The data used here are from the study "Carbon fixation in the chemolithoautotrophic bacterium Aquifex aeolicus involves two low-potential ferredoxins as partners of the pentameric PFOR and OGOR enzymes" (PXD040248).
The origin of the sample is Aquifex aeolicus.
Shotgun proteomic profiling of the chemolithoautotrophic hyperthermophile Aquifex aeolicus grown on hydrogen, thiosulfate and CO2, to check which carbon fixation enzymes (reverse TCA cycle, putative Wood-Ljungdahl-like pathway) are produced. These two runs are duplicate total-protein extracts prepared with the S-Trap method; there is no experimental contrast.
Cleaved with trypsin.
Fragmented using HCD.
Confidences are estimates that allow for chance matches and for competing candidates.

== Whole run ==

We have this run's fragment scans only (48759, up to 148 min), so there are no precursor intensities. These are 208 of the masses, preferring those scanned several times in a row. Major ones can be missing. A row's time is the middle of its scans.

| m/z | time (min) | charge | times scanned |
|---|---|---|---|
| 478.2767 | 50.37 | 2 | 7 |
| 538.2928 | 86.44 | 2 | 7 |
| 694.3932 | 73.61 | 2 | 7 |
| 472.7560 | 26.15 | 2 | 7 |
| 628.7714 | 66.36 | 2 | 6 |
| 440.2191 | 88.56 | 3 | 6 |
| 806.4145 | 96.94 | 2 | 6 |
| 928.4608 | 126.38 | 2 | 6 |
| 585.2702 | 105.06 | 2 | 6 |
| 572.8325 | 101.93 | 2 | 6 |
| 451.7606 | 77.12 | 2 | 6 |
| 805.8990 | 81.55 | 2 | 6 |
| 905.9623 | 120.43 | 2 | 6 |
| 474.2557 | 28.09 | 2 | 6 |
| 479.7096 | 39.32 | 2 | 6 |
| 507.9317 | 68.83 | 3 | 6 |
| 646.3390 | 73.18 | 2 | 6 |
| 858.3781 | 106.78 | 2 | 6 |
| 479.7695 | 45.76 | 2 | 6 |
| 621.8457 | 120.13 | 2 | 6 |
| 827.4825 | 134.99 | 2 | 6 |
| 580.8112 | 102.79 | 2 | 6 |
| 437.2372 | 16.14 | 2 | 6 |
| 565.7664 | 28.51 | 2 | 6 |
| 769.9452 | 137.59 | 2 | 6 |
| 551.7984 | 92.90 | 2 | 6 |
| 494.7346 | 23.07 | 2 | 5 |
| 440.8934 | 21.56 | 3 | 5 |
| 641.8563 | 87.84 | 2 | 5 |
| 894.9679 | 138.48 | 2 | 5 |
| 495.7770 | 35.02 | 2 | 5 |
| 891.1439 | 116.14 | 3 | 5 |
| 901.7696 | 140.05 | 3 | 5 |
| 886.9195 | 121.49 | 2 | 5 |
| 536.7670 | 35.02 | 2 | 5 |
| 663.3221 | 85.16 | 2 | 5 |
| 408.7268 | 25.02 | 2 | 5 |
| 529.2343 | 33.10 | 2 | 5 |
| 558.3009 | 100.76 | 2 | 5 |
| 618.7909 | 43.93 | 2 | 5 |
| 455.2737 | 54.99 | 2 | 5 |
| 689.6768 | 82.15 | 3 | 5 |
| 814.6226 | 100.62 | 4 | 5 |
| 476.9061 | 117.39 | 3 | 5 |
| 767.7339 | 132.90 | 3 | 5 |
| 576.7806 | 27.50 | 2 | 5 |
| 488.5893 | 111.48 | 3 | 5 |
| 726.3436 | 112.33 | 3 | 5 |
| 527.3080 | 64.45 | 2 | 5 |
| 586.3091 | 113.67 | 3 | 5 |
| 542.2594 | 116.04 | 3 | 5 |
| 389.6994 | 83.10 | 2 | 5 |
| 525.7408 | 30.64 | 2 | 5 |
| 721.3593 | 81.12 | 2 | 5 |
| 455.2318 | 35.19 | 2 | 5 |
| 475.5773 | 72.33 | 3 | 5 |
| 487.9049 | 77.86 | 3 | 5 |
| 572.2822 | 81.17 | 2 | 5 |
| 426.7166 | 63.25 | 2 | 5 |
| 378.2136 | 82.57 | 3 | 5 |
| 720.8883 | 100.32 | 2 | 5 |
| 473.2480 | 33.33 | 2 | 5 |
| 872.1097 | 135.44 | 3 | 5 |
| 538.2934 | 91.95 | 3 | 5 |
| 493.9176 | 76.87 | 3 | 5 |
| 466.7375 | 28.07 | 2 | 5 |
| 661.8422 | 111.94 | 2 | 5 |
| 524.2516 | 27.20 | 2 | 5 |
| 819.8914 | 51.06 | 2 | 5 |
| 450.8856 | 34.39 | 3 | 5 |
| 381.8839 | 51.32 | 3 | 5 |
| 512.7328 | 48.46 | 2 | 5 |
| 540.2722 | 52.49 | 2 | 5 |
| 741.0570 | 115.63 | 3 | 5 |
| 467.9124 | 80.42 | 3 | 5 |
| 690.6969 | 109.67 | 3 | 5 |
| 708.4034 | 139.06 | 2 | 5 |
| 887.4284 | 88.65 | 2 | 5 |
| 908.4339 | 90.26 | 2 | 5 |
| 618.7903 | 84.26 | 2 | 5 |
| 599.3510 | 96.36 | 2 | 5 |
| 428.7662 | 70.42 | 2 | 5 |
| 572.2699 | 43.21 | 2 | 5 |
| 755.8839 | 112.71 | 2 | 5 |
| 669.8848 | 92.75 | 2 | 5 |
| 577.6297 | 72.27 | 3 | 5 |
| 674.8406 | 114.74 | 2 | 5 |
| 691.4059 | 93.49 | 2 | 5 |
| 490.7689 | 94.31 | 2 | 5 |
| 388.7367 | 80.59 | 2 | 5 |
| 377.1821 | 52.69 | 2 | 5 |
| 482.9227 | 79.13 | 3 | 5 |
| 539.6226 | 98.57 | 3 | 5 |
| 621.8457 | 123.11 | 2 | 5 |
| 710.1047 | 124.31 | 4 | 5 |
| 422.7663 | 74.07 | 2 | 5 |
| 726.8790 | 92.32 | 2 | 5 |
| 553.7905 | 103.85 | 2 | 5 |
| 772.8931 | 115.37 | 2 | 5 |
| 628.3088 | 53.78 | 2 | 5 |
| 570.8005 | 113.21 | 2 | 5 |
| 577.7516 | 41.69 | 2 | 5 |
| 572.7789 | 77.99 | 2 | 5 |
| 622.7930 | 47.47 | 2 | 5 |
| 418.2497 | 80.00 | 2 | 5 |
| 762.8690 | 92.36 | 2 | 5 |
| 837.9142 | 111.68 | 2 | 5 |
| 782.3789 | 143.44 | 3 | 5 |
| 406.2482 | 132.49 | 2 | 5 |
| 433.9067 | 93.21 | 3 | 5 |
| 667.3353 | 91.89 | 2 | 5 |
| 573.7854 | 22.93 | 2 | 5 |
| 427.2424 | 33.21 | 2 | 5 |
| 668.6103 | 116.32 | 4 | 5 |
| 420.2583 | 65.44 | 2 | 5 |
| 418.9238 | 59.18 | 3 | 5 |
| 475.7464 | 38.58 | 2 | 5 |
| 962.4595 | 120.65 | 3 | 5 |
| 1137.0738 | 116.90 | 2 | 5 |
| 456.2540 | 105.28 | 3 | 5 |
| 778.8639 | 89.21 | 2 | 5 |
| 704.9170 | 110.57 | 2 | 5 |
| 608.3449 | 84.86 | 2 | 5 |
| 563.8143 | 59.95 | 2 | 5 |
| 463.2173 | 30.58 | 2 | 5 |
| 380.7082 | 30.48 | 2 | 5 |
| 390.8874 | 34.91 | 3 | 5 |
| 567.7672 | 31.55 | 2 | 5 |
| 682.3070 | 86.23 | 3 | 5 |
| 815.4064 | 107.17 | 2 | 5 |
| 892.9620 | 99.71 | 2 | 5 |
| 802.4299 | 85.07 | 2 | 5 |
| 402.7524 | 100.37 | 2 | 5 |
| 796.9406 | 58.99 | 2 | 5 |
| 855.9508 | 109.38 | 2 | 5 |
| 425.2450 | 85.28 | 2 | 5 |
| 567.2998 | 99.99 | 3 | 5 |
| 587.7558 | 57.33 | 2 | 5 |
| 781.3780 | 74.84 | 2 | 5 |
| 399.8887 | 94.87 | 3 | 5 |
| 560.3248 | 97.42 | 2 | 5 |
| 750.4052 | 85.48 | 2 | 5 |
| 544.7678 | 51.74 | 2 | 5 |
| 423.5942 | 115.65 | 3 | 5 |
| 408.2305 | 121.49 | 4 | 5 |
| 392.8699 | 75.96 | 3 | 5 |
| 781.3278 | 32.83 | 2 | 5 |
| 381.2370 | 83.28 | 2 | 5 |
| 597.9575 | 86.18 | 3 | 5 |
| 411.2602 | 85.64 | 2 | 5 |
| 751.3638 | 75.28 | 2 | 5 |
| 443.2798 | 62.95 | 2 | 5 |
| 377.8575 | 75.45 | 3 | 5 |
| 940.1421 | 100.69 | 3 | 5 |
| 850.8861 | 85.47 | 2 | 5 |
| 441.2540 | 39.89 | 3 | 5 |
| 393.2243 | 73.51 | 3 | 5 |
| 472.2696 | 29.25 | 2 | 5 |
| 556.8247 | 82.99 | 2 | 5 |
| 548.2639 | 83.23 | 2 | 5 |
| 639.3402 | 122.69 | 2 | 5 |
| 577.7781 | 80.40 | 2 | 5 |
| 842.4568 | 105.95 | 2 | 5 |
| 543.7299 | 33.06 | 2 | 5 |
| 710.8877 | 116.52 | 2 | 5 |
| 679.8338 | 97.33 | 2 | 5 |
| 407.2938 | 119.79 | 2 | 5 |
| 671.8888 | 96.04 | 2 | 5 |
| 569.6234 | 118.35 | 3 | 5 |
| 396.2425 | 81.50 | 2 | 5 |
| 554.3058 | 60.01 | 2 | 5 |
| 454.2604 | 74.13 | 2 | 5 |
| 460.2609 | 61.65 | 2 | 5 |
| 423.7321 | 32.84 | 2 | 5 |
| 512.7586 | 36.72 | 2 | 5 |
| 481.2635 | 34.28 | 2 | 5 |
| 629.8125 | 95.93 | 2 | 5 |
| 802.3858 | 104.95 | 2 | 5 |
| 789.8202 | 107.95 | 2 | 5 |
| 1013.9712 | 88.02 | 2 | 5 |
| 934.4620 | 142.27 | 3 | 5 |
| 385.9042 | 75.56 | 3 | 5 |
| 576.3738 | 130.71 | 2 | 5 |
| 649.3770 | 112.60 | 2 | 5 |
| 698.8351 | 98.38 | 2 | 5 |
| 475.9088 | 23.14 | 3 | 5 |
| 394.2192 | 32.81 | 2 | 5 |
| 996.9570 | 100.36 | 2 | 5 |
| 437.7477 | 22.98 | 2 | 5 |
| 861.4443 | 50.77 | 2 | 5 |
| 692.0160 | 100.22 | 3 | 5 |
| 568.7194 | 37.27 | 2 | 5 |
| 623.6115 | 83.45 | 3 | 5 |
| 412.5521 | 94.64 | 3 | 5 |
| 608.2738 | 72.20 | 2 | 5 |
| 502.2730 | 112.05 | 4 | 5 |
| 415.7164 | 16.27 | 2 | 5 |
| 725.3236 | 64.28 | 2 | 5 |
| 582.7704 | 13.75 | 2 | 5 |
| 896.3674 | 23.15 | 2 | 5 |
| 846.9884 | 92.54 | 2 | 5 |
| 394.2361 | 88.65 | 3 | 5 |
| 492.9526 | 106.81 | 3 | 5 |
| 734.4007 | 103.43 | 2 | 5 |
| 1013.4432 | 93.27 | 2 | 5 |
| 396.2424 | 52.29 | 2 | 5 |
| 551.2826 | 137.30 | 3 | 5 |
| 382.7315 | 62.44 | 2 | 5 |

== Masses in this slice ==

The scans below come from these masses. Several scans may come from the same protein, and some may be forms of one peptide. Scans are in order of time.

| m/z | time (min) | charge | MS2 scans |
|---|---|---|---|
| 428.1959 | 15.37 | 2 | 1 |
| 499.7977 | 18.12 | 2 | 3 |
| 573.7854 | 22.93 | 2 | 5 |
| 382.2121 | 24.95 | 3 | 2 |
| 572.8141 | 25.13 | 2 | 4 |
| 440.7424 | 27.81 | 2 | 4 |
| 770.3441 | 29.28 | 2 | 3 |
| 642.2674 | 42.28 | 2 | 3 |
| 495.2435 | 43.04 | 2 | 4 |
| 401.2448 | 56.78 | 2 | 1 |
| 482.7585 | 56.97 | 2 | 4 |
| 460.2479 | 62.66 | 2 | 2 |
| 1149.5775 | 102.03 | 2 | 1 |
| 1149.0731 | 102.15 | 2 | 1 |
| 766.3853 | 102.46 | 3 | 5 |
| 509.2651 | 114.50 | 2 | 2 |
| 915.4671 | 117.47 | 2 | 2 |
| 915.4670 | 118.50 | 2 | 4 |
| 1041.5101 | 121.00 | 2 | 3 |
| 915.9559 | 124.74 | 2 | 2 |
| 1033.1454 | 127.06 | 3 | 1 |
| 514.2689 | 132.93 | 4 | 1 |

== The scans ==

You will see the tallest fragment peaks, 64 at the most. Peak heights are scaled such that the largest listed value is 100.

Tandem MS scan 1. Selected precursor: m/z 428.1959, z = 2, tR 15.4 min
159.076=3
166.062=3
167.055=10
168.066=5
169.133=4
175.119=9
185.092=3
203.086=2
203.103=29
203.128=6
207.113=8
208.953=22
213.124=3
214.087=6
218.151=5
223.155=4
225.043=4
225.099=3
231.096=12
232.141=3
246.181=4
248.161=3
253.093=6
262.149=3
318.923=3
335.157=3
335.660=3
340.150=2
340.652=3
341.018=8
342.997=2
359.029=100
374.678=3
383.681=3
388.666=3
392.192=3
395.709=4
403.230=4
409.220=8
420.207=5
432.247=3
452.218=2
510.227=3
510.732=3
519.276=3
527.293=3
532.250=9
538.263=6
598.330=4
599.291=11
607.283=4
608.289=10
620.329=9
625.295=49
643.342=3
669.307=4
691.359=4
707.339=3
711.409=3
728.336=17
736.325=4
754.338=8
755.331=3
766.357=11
Plausible peptides:
#1 TESEFSR 99%
Source protein: Valine--tRNA ligase (valS, O67411)
Fragment annotation: y1 175.119, a2 203.103, b2 231.096, y2 262.149, y3-NH3 392.192, y3 409.220, y4 538.263, y5-H2O 607.283, y5 625.295, y6-H2O 736.325, y6 754.338

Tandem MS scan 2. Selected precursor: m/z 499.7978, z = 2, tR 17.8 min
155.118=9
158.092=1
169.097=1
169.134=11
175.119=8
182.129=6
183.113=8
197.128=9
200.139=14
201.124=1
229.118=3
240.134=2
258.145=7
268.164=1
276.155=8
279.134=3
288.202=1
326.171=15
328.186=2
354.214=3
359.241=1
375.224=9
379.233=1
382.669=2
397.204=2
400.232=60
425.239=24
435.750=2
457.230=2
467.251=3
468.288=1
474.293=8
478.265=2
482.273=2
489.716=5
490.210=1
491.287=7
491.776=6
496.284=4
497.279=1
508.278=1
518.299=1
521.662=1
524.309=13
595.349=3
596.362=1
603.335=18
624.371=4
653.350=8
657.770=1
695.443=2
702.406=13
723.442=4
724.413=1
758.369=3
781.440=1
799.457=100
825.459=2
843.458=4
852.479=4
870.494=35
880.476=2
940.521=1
Plausible peptides:
#1 KAPVEVVEK 99%
Source protein: Valine--tRNA ligase (valS, O67411)
Fragment annotation: int(AP) 169.097, int(PV-CO) 169.134, b2-H2O 182.129, b2-NH3 183.113, int(PV) 197.128, b2 200.139, int(VE-CO) 201.124, int(VE) 229.118, y2-H2O 258.145, int(APV) 268.164, y2 276.155, int(PVE) 326.171, int(VEV) 328.186, y3 375.224, b4-NH3 379.233, y7 2+ 400.232, int(PVEV) 425.239, y8 2+ 435.750, int(EVVE) 457.230, y4 474.293, prec-NH3 2+ 491.287, b5-NH3 508.278, int(PVEVV) 524.309, y5 603.335, b6 624.371, int(PVEVVE) 653.350, a7 695.443, y6 702.406, b7 723.442, y7-H2O 781.440, y7 799.457, b8 852.479, y8 870.494

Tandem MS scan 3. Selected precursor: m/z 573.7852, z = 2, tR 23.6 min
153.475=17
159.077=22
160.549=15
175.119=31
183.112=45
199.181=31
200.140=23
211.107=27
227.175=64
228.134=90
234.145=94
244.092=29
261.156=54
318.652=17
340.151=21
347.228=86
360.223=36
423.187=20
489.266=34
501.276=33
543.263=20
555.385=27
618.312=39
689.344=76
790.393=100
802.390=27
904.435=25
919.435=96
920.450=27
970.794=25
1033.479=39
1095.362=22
Plausible peptides:
#1 LNETAEEVNK 99%
Source protein: Valine--tRNA ligase (valS, O67411)
Fragment annotation: a2 200.140, b2-NH3 211.107, b2 228.134, int(NE) 244.092, y2 261.156, b3-NH3 340.151, y3 360.223, y4 489.266, y5 618.312, y6 689.344, y7 790.393, y8 919.435, y9 1033.479

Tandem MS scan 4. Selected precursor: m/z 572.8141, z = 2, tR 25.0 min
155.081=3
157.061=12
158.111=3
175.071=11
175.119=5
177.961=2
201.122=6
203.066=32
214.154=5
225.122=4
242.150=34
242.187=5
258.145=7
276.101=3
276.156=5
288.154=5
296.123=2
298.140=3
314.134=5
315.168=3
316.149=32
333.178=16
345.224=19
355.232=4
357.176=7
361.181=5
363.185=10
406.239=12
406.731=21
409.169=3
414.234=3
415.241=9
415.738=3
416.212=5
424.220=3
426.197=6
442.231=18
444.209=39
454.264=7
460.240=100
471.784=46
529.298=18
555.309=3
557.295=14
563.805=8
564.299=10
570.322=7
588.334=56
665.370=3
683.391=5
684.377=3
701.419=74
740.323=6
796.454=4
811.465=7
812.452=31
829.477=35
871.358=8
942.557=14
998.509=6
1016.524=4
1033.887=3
Plausible peptides:
#1 SDLQIKPSEK 99%
Source protein: Valine--tRNA ligase (valS, O67411)
Fragment annotation: a2 175.071, b2 203.066, int(LQ-CO) 214.154, int(LQ) 242.150, int(IK) 242.187, y2-H2O 258.145, y2 276.156, a3 288.154, int(PSE-H2O) 296.123, b3-H2O 298.140, int(PSE) 314.134, b3 316.149, int(LQI) 355.232, int(DLQ) 357.176, y3 363.185, y7-H2O 2+ 406.239, y7-NH3 2+ 406.731, y7 2+ 415.241, a4 416.212, b4-H2O 426.197, y4-H2O 442.231, b4 444.209, y4 460.240, y8 2+ 471.784, y9 2+ 529.298, b5 557.295, prec-H2O 2+ 563.805, prec-NH3 2+ 564.299, y5-H2O 570.322, y5 588.334, y6 701.419, y7-H2O 811.465, y7-NH3 812.452, y7 829.477, y8 942.557, b9 998.509

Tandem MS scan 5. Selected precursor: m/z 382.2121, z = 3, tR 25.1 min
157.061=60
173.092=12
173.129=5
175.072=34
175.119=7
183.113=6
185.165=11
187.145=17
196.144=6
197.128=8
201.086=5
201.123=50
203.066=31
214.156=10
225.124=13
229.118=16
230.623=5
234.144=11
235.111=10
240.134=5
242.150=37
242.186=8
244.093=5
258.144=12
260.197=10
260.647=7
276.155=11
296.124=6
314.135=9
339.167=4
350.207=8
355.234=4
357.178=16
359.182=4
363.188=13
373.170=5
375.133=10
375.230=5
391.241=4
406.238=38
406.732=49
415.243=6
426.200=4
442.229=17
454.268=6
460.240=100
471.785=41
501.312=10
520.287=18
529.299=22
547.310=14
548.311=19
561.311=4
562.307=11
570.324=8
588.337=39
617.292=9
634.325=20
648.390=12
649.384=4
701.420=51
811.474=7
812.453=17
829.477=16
The same neutral mass as scan 4, at another charge and at about the same time. Shared peaks include that scan's y3, y4, y5, y6, y7, y7 2+, y8 2+ and y9 2+.
Plausible peptides:
#1 SDLQIKPSEK 99%
Source protein: Valine--tRNA ligase (valS, O67411)
Fragment annotation: y3-H2O 2+ 173.092, a2 175.072, int(DL-CO) 201.123, b2 203.066, int(LQ-CO) 214.156, int(DL) 229.118, y4 2+ 230.623, int(LQ) 242.150, int(IK) 242.186, y2-H2O 258.144, y2 276.155, int(PSE-H2O) 296.124, int(PSE) 314.135, int(LQI) 355.234, int(DLQ) 357.178, y3 363.188, y7-H2O 2+ 406.238, y7-NH3 2+ 406.732, y7 2+ 415.243, b4-H2O 426.200, y4-H2O 442.229, y4 460.240, y8 2+ 471.785, y9 2+ 529.299, y5-H2O 570.324, y5 588.337, y6 701.420, y7-H2O 811.474, y7-NH3 812.453, y7 829.477

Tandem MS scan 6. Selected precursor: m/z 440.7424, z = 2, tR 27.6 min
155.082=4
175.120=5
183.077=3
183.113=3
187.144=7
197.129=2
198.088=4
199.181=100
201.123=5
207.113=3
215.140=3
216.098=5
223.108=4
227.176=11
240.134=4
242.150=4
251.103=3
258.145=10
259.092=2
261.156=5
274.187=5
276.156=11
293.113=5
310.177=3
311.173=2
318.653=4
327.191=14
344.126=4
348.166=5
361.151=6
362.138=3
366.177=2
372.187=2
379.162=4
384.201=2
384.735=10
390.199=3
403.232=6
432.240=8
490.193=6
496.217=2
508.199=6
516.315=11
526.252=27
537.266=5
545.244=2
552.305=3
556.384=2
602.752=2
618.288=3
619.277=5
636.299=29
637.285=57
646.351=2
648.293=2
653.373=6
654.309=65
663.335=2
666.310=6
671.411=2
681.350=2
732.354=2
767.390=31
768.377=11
Plausible peptides:
#1 LIQSYEK 98%
Source protein: Valine--tRNA ligase (valS, O67411)
Fragment annotation: int(QS-H2O) 198.088, a2 199.181, int(QS) 216.098, int(SY-CO) 223.108, b2 227.176, int(IQ) 242.150, int(SY) 251.103, y2-H2O 258.145, y2 276.156, int(YE) 293.113, y5-H2O 2+ 318.653, int(QSY-H2O) 361.151, int(QSY) 379.162, y6 2+ 384.201, y4 526.252, y5-H2O 636.299, y5-NH3 637.285, y5 654.309, y6 767.390

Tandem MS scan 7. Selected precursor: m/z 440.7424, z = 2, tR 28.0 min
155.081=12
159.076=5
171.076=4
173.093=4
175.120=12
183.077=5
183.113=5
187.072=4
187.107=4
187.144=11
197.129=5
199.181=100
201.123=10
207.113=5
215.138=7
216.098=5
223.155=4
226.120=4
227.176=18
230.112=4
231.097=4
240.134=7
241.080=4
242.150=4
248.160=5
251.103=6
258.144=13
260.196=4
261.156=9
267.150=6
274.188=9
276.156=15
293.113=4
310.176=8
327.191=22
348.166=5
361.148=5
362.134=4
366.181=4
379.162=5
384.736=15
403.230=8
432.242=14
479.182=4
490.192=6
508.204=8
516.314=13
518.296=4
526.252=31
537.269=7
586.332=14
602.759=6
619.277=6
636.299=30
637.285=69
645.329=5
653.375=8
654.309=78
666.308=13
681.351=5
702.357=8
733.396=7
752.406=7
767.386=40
Same precursor as scan 6 and at about the same time. The peaks in common include that scan's b2, y2, y4 and y5.
Plausible peptides:
#1 LIQSYEK 95%
Source protein: Valine--tRNA ligase (valS, O67411)
Fragment annotation: a2 199.181, int(QS) 216.098, b2 227.176, int(IQ) 242.150, int(SY) 251.103, y2-H2O 258.144, y2 276.156, int(YE) 293.113, int(QSY-H2O) 361.148, int(QSY) 379.162, int(QSYE) 508.204, y4 526.252, y5-H2O 636.299, y5-NH3 637.285, y5 654.309

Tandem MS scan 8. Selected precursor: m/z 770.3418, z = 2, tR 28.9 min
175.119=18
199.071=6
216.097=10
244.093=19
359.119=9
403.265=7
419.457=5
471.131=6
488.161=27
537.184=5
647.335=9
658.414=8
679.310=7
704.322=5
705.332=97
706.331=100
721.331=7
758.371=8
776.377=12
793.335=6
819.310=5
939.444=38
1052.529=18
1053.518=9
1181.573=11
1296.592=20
Plausible peptides:
#1 NEDEIYEEDKQK 99%
Source protein: Valine--tRNA ligase (valS, O67411)
Fragment annotation: a2 216.097, b2 244.093, b3 359.119, y3 403.265, b4-NH3 471.131, b4 488.161, int(YEED) 537.184, y5 647.335, y11-H2O 2+ 704.322, y6-H2O 758.371, y6 776.377, y7 939.444, y8 1052.529, y9 1181.573, y10 1296.592

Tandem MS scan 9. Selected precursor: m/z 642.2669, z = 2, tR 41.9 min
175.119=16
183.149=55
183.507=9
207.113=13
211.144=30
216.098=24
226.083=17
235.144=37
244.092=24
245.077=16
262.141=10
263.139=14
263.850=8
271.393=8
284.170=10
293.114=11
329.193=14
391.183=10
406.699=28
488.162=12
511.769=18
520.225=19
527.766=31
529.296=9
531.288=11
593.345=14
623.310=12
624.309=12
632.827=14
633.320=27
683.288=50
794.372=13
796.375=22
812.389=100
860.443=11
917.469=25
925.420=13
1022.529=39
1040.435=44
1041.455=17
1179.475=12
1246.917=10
Relative to scan 8, the neutral mass is about 256.15 Da lighter. Shared peaks include scan 8's b2 and b4. Moved by the same mass: that scan's y5 to 391.183 (y3 here), y6 to 520.225 (y4 here), y7 to 683.288 (y5 here), y8 to 796.375 (y6 here), y9 to 925.420 (y7 here).
Plausible peptides:
#1 NEDEIYEEDK 99%
Source protein: Valine--tRNA ligase (valS, O67411)
Fragment annotation: a2 216.098, b2-H2O 226.083, b2 244.092, y2 262.141, y3 391.183, b4 488.162, y4 520.225, y5 683.288, y6 796.375, y7 925.420, y8 1040.435

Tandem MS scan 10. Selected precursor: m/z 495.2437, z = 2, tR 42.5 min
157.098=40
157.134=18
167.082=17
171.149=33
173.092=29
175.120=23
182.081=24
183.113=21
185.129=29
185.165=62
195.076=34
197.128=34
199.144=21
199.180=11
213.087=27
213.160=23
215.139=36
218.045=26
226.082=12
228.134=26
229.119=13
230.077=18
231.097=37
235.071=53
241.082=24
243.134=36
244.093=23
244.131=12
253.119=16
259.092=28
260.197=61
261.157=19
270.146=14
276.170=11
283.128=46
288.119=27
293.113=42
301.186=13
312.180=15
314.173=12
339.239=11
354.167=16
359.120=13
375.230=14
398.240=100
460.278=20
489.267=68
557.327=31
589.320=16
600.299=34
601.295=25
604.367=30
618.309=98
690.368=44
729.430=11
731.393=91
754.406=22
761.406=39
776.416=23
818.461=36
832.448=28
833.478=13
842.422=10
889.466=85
Plausible peptides:
#1 EELENDLK 99%
Source protein: Valine--tRNA ligase (valS, O67411)
Fragment annotation: a2 231.097, b2-H2O 241.082, b2 259.092, y2 260.197, b3-H2O 354.167, int(END) 359.120, y4 489.267, y5-H2O 600.299, y5 618.309, y6 731.393, y7-H2O 842.422
Probable second peptide in the scan: VGAATEAELK, charge 2, m/z 494.77; its peaks: b2 157.098, b3 228.134, y4 460.278, y5 589.320, y6 690.368, y7 761.406, y9 889.466

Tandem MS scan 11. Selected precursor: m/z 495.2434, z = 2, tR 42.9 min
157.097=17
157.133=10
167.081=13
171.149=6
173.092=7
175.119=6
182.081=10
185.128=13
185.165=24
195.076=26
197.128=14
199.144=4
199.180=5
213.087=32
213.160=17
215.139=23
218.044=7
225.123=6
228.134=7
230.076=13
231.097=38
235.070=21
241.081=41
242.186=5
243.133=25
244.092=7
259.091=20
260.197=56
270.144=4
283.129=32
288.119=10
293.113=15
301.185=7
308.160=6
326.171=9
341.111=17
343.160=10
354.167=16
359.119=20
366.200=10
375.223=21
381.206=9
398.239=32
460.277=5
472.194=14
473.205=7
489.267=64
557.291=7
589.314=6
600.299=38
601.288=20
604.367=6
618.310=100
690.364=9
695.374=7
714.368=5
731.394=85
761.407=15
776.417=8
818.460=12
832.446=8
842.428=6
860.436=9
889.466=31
Same precursor as scan 10 and at about the same time. Shared peaks include scan 10's b2, y2, y4, y5 and y6.
Plausible peptides:
#1 EELENDLK 99%
Source protein: Valine--tRNA ligase (valS, O67411)
Fragment annotation: int(EL-CO) 215.139, int(EL-H2O) 225.123, int(ND) 230.076, a2 231.097, b2-H2O 241.081, y2-H2O 242.186, int(EL) 243.133, int(EN) 244.092, b2 259.091, y2 260.197, int(END-H2O) 341.111, int(NDL) 343.160, b3-H2O 354.167, int(END) 359.119, y6 2+ 366.200, y3 375.223, y4 489.267, y5-H2O 600.299, y5-NH3 601.288, y5 618.310, y6-NH3 714.368, y6 731.394, y7-H2O 842.428, y7 860.436
Probable second peptide in the scan: VGAATEAELK, charge 2, m/z 494.77; its peaks: b2 157.097, b3 228.134, y4 460.277, y6 690.364, y7 761.407, y8 832.446, y9 889.466

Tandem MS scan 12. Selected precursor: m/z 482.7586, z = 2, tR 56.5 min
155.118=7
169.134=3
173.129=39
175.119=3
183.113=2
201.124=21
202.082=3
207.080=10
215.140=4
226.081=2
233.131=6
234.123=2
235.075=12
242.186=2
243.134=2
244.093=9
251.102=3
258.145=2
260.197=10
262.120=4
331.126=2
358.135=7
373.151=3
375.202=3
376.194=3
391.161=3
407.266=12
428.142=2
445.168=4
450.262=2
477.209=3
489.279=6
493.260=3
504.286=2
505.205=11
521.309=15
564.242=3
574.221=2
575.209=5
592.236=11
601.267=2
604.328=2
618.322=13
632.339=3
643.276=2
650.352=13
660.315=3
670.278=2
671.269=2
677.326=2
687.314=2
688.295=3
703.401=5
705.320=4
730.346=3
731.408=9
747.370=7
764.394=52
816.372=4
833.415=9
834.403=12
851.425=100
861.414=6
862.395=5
Plausible peptides:
#1 LSNENFLK 99%
Source protein: Valine--tRNA ligase (valS, O67411)
Fragment annotation: a2 173.129, b2-H2O 183.113, b2 201.124, int(SN) 202.082, int(NE-H2O) 226.081, int(NF-CO) 234.123, y2-H2O 242.186, int(NE) 244.093, y2 260.197, int(NF) 262.120, int(SNE) 331.126, int(NEN) 358.135, int(ENF-H2O) 373.151, int(NFL) 375.202, int(ENF) 391.161, y3 407.266, int(SNEN) 445.168, y4-NH3 504.286, int(NENF) 505.205, y4 521.309, y5-H2O 632.339, y5 650.352, a6 677.326, b6-H2O 687.314, b6-NH3 688.295, b6 705.320, y6-NH3 747.370, y6 764.394, y7-H2O 833.415, y7-NH3 834.403, y7 851.425

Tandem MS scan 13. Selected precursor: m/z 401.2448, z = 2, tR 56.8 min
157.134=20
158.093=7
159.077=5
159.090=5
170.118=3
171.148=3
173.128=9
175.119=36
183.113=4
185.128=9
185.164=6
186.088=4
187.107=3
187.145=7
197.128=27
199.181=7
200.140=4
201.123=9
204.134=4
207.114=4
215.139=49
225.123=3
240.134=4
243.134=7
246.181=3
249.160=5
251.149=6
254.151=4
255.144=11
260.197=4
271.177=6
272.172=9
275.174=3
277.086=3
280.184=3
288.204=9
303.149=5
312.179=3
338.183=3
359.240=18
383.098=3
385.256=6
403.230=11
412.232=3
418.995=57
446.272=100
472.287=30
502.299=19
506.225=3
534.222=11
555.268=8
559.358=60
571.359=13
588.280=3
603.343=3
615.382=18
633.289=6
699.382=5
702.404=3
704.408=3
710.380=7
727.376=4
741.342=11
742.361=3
Plausible peptides:
#1 EIISAIR 99%
Source protein: Valine--tRNA ligase (valS, O67411)
Fragment annotation: int(AI-CO) 157.134, y1-NH3 158.093, int(SA) 159.077, int(IS-CO) 173.128, y1 175.119, int(IS-H2O) 183.113, int(AI) 185.128, int(IS) 201.123, a2 215.139, b2-H2O 225.123, b2 243.134, y2-NH3 271.177, y5 2+ 280.184, y2 288.204, y3 359.240, y4 446.272, y5 559.358

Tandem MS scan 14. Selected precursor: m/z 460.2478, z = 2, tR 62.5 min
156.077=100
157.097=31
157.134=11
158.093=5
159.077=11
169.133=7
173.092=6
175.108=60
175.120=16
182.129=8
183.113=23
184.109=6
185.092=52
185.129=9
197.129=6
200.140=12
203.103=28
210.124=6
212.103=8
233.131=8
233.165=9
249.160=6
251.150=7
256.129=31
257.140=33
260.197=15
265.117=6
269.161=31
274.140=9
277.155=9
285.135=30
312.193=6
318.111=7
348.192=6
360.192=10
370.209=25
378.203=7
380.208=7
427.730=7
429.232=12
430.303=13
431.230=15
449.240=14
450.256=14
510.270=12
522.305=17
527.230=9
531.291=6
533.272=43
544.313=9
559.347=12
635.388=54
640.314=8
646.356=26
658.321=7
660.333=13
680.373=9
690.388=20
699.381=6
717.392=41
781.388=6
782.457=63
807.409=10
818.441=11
Plausible peptides:
#1 TTALYTLH 99%
Source protein: Valine--tRNA ligase (valS, O67411)
Fragment annotation: y1 156.077, int(AL-CO) 157.134, int(TA) 173.092, a2 175.108, b2-H2O 185.092, int(AL) 185.129, b2 203.103, int(LY-CO) 249.160, y2-H2O 251.150, b3-H2O 256.129, int(YT) 265.117, y2 269.161, b3 274.140, int(LY) 277.155, int(ALY) 348.192, int(LYT-H2O) 360.192, y3 370.209, int(LYT) 378.203, int(TALY) 449.240, y4 533.272, y5 646.356, y6-H2O 699.381, y6 717.392, y7 818.441

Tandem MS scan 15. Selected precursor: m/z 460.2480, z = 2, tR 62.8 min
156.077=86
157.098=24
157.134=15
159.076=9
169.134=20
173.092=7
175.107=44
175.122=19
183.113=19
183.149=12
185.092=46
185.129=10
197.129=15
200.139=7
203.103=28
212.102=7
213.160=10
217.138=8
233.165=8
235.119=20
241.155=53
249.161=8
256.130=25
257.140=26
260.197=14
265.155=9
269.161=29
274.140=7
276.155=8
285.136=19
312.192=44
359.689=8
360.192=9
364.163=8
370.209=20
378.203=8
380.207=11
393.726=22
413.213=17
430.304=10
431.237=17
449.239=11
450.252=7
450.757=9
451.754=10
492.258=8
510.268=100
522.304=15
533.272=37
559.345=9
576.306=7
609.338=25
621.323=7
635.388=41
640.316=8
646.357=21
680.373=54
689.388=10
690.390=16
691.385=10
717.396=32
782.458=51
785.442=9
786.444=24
The same precursor as scan 14 and at about the same time. Recurring here: scan 14's b2, b3, y1, y2, y3, y4, y5 and y6.
Plausible peptides:
#1 TTALYTLH 99%
Source protein: Valine--tRNA ligase (valS, O67411)
Fragment annotation: y1 156.077, a2 175.107, b2-H2O 185.092, b2 203.103, b3-H2O 256.130, y2 269.161, b3 274.140, int(LYT-H2O) 360.192, y3 370.209, int(LYT) 378.203, int(TALY) 449.239, y4 533.272, y5 646.357, y6 717.396

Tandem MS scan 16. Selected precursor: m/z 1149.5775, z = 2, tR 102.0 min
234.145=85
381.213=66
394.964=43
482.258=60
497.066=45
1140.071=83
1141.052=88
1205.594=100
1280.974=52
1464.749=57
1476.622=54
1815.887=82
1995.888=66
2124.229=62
Plausible peptides:
#1 LESFEEVSQRPQNTVATFSK with an M+1 precursor 60%
Source protein: Valine--tRNA ligase (valS, O67411), if the peptide is right
Fragment annotation: y2 234.145, y3 381.213, y4 482.258, prec-H2O 2+ 1140.071, b16 1815.887

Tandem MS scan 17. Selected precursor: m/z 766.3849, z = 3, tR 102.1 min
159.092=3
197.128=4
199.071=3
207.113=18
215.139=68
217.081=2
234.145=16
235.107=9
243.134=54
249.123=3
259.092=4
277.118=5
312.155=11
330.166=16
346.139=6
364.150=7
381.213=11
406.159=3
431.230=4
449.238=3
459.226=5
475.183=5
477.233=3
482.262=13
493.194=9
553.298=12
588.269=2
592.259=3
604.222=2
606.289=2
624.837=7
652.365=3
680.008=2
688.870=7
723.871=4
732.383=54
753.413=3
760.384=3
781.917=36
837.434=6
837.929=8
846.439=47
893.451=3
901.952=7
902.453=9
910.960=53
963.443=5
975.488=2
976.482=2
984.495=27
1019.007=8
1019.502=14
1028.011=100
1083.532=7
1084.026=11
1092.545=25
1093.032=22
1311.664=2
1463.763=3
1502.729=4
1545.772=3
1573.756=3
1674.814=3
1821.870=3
Plausible peptides:
#1 LESFEEVSQRPQNTVATFSK 99%
Source protein: Valine--tRNA ligase (valS, O67411)
Fragment annotation: int(ES-H2O) 199.071, int(SF-CO) 207.113, a2 215.139, int(ES) 217.081, y2 234.145, int(SF) 235.107, b2 243.134, int(TF) 249.123, int(EE) 259.092, int(FE) 277.118, b3-H2O 312.155, b3 330.166, int(ESF-H2O) 346.139, int(ESF) 364.150, y3 381.213, int(FEE) 406.159, a4 449.238, b4-H2O 459.226, b4 477.233, y4 482.262, int(ESFE) 493.194, y5 553.298, b5-H2O 588.269, y11 2+ 624.837, y6 652.365, y12 2+ 688.870, y13-NH3 2+ 723.871, y13 2+ 732.383, y7 753.413, prec-H2O 3+ 760.384, y14 2+ 781.917, y15-H2O 2+ 837.434, y15-NH3 2+ 837.929, y15 2+ 846.439, y16-H2O 2+ 901.952, y16-NH3 2+ 902.453, y16 2+ 910.960, y17-H2O 2+ 975.488, y17 2+ 984.495, y18-H2O 2+ 1019.007, y18-NH3 2+ 1019.502, y18 2+ 1028.011, y19-H2O 2+ 1083.532, y19-NH3 2+ 1084.026, y13 1463.763

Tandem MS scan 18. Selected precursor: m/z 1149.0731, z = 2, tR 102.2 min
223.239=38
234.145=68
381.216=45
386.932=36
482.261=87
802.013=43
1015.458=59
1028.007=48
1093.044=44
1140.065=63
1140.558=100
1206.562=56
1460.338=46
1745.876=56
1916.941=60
The same neutral mass as scan 17, at another charge and at about the same time. Shared peaks include scan 17's y2, y3, y4 and y18 2+.
Plausible peptides:
#1 LESFEEVSQRPQNTVATFSK 60%
Source protein: Valine--tRNA ligase (valS, O67411), if the peptide is right
Fragment annotation: y2 234.145, y3 381.216, y4 482.261, y18 2+ 1028.007, prec-H2O 2+ 1140.065, prec-NH3 2+ 1140.558, b17 1916.941

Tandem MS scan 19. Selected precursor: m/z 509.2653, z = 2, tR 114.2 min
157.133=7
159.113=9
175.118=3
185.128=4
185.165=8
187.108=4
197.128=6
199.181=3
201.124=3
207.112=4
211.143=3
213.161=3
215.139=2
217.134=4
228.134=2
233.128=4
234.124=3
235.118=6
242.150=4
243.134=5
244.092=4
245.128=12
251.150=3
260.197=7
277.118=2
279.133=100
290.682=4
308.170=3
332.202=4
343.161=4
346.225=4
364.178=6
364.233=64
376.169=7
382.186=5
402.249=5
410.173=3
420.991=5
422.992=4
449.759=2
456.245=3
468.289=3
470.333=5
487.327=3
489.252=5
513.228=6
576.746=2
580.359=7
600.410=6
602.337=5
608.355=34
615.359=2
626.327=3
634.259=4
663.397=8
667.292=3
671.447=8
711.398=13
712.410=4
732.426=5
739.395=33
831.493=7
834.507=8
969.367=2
Plausible peptides: no reliable match

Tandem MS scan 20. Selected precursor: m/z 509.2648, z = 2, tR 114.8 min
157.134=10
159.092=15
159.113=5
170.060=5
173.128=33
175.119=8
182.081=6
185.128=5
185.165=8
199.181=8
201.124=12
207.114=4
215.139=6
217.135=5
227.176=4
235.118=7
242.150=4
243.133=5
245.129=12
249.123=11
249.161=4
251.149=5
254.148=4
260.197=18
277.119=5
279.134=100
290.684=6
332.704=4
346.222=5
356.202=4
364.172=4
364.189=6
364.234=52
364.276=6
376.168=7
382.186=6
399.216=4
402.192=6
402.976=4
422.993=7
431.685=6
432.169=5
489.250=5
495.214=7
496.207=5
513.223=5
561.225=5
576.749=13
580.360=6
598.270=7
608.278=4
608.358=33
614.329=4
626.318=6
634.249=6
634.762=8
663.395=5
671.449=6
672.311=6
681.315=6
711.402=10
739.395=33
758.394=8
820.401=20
Plausible peptides:
#1 ILHPFMPY 95%
Source protein: Valine--tRNA ligase (valS, O67411)
Fragment annotation: y1 182.081, a2 199.181, b2 227.176, y2 279.134, b3-H2O 346.222, b3 364.234, int(PFM) 376.168, int(HPF) 382.186, a5 580.360, b5 608.358, a6 711.402, b6 739.395

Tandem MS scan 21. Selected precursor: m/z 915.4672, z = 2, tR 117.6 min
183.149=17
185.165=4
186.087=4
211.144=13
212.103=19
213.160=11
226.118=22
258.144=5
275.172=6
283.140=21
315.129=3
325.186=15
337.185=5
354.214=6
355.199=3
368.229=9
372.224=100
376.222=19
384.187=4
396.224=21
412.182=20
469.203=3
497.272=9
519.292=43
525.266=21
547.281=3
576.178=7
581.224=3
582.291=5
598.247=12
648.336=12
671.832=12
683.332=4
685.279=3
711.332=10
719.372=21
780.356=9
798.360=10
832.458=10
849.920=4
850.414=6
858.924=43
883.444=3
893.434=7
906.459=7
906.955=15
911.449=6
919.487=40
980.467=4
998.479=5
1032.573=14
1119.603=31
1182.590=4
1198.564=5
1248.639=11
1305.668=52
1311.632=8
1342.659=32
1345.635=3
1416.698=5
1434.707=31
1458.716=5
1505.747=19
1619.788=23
Plausible peptides:
#1 LPNAEGESISLAEFPQK 99%
Source protein: Valine--tRNA ligase (valS, O67411)
Fragment annotation: a2 183.149, int(NA) 186.087, b2 211.144, int(PN) 212.103, int(PQ) 226.118, y2-NH3 258.144, y2 275.172, int(PNA) 283.140, int(NAE) 315.129, b3 325.186, y3-H2O 354.214, y3-NH3 355.199, a4 368.229, y3 372.224, b4 396.224, int(PNAE) 412.182, int(PNAEG) 469.203, a5 497.272, y4 519.292, b5 525.266, b6 582.291, int(PNAEGE) 598.247, y5 648.336, a7 683.332, b7 711.332, y6 719.372, b8-H2O 780.356, b8 798.360, y7 832.458, y16-H2O 2+ 849.920, y16-NH3 2+ 850.414, y16 2+ 858.924, b9-H2O 893.434, prec-H2O 2+ 906.459, prec-NH3 2+ 906.955, b9 911.449, y8 919.487, b10-H2O 980.467, b10 998.479, y9 1032.573, y10 1119.603, b12 1182.590, y11 1248.639, y12 1305.668, b13 1311.632, y13-H2O 1416.698, y13 1434.707, b14 1458.716, y14 1505.747, y15 1619.788

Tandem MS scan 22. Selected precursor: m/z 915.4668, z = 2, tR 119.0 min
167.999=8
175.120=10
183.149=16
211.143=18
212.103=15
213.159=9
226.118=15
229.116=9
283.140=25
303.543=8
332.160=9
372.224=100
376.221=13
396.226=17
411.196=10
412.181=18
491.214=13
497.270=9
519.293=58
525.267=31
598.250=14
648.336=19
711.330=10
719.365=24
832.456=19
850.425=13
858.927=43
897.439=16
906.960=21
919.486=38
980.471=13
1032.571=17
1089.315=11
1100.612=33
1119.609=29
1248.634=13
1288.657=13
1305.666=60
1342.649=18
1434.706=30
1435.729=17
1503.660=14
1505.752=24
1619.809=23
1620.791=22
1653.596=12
The same precursor as scan 21. The peaks in common include scan 21's y9, y10, y11, y12, y13, y14, y15 and y16 2+.
Plausible peptides:
#1 LPNAEGESISLAEFPQK 99%
Source protein: Valine--tRNA ligase (valS, O67411)
Fragment annotation: a2 183.149, b2 211.143, int(PN) 212.103, int(PQ) 226.118, int(PNA) 283.140, y3 372.224, b4 396.226, int(PNAE) 412.181, a5 497.270, y4 519.293, b5 525.267, int(PNAEGE) 598.250, y5 648.336, b7 711.330, y6 719.365, y7 832.456, y16 2+ 858.927, prec-NH3 2+ 906.960, y8 919.486, b10-H2O 980.471, y9 1032.571, y10 1119.609, y11 1248.634, y12-NH3 1288.657, y12 1305.666, y13 1434.706, y14 1505.752, y15 1619.809

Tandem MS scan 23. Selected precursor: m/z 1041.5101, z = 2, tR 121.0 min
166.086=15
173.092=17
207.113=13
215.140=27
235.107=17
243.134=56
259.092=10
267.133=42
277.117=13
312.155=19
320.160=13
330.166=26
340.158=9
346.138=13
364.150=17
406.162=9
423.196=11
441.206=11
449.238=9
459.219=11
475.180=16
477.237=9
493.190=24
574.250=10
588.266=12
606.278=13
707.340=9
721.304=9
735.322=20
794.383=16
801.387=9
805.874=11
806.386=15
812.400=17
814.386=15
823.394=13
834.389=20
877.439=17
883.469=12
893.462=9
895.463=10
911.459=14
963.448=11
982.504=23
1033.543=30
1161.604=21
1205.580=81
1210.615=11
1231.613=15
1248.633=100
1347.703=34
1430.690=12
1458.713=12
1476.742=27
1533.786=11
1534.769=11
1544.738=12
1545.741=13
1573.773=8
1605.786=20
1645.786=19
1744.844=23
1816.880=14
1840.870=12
Against scan 17, the neutral mass is about 215.13 Da lighter. Recurring here: scan 17's b2, b3 and b4. Moved by the same mass: scan 17's y3 to 166.086 (y1 here), y4 to 267.133 (y2 here), y13 to 1248.633 (y11 here).
Plausible peptides:
#1 LESFEEVSQRPQNTVATF 99%
Source protein: Valine--tRNA ligase (valS, O67411)
Fragment annotation: y1 166.086, int(AT) 173.092, int(SF-CO) 207.113, a2 215.140, int(SF) 235.107, b2 243.134, int(EE) 259.092, y2 267.133, int(FE) 277.117, b3-H2O 312.155, y3-H2O 320.160, b3 330.166, int(ESF-H2O) 346.138, int(ESF) 364.150, int(FEE) 406.162, int(PQNT) 441.206, a4 449.238, b4-H2O 459.219, b4 477.237, int(ESFE) 493.190, b5-H2O 588.266, b5 606.278, b12-NH3 2+ 707.340, b6 735.322, b14-H2O 2+ 814.386, b14 2+ 823.394, b7 834.389, y8 877.439, y9 1033.543, y10 1161.604, b10 1205.580, y11-NH3 1231.613, y11 1248.633, y12 1347.703, b12 1430.690, y13 1476.742, b13 1544.738, b13 isotope 1545.741, y14 1605.786, b14 1645.786, b15 1744.844

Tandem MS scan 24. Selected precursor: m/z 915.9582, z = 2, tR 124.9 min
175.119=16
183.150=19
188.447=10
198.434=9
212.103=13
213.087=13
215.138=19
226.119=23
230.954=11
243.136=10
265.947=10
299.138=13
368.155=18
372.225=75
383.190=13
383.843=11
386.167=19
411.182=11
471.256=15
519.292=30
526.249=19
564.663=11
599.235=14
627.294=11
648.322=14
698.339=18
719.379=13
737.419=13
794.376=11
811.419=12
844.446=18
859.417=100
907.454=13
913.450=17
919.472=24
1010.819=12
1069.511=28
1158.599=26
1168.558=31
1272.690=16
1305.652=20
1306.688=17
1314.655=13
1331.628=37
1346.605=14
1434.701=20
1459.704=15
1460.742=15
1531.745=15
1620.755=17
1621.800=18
Relative to scan 21, this peptide measures about 0.98 Da heavier. Recurring here: scan 21's y3, y4, y6, y8, y12 and y13. Shifted by that mass, divided by the ion's charge: scan 21's b5 to 526.249, b14 to 1459.704, y15 to 1620.755, y16 2+ to 859.417.
Plausible peptides:
#1 LPN[Deamidated]AEGESISLAEFPQK 95%
Source protein: Valine--tRNA ligase (valS, O67411)
Fragment annotation: a2 183.150, y3 372.225, y4 519.292, b5 526.249, y6 719.379, y16 2+ 859.417, prec-NH3 2+ 907.454, y8 919.472, y12 1305.652, y13 1434.701, b14 1459.704, y15 1620.755

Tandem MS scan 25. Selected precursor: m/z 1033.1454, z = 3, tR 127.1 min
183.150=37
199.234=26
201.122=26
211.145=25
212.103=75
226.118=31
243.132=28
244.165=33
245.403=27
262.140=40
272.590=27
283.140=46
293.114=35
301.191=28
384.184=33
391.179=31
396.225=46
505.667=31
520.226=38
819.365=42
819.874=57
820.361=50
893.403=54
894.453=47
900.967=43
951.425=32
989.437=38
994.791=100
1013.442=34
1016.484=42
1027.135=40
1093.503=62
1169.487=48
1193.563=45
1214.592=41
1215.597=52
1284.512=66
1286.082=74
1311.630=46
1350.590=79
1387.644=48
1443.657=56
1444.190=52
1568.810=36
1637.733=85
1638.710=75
Plausible peptides:
#1 LPNAEGESISLAEFPQKN[Deamidated]EDEIYEEDK with an M+2 precursor 90%
Source protein: Valine--tRNA ligase (valS, O67411)
Fragment annotation: a2 183.150, b2 211.145, y2 262.140, int(PNA) 283.140, y3 391.179, b4 396.225, y4 520.226, y13 2+ 819.365, y13 2+ isotope 819.874, y26 3+ 994.791, y9 1169.487, y10 1284.512, y22 2+ 1286.082, b13 1311.630, y23 2+ 1350.590, y13 1637.733

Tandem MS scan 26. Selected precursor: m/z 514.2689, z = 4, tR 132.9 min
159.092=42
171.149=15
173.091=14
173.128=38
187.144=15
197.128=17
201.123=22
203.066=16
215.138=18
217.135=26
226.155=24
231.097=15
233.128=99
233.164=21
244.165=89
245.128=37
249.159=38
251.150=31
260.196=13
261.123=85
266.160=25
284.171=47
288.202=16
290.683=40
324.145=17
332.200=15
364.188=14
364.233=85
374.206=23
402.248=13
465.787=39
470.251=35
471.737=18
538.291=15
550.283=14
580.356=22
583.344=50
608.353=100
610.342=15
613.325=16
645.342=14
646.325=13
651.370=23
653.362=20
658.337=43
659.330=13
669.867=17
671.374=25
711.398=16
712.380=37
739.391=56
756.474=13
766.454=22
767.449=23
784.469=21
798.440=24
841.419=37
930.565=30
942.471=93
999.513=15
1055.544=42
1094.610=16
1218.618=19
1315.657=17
Against scan 20, the neutral mass is about 1036.53 Da heavier. Recurring here: that scan's b3, b5 and b6. Moved by the same mass: scan 20's y1 to 1218.618 (y9 here), y2 to 1315.657 (y10 here).
Plausible peptides:
#1 ILHPFMPYITEELWHK 99%
Source protein: Valine--tRNA ligase (valS, O67411)
Fragment annotation: imm(W) 159.092, y2-H2O 266.160, y2 284.171, b3 364.233, int(PYI) 374.206, y3 470.251, y7 2+ 471.737, a5 580.356, y4 583.344, b5 608.353, y10 2+ 658.337, a6 711.398, y5 712.380, b6 739.391, y6 841.419, y7 942.471, b8 999.513, y8 1055.544, y9 1218.618, y10 1315.657

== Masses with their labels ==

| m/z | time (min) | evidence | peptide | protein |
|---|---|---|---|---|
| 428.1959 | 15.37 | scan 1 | TESEFSR | valS |
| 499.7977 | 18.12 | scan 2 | KAPVEVVEK | valS |
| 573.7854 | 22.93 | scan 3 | LNETAEEVNK | valS |
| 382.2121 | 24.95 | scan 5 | SDLQIKPSEK | valS |
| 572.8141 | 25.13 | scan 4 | SDLQIKPSEK | valS |
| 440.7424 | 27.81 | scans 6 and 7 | LIQSYEK | valS |
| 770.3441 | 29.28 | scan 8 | NEDEIYEEDKQK | valS |
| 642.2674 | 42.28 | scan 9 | NEDEIYEEDK | valS |
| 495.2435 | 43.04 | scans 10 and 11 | EELENDLK | valS |
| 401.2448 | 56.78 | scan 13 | EIISAIR | valS |
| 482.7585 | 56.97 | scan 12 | LSNENFLK | valS |
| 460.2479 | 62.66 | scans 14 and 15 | TTALYTLH | valS |
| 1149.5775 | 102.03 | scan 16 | LESFEEVSQRPQNTVATFSK with an M+1 precursor (uncertain) | valS, if the peptide is right |
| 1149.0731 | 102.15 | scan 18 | LESFEEVSQRPQNTVATFSK (uncertain) | valS, if the peptide is right |
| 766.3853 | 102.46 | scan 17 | LESFEEVSQRPQNTVATFSK | valS |
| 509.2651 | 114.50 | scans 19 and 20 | ILHPFMPY | valS |
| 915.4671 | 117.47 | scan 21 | LPNAEGESISLAEFPQK | valS |
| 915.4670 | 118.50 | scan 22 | LPNAEGESISLAEFPQK | valS |
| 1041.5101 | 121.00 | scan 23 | LESFEEVSQRPQNTVATF | valS |
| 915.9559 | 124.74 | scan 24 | LPN[Deamidated]AEGESISLAEFPQK | valS |
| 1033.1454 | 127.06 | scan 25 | LPNAEGESISLAEFPQKN[Deamidated]EDEIYEEDK with an M+2 precursor | valS |
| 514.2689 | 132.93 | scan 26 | ILHPFMPYITEELWHK | valS |

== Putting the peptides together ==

- Scans 1, 2, 3, 4, 5, 6, 7, 8, 9, 10, 11, 12, 13, 14, 15, 17, 20, 21, 22, 23, 24, 25 and 26: 17 peptides of Valine--tRNA ligase (valS, O67411). These scans cover residues 890-899, 953-960, 969-1013, 1019-1025, 1029-1038, 1045-1051, 1067-1086, 1103-1109, 1125-1141 and 1147-1154 of its 1165 residues. Scans 16 and 18 may belong here too.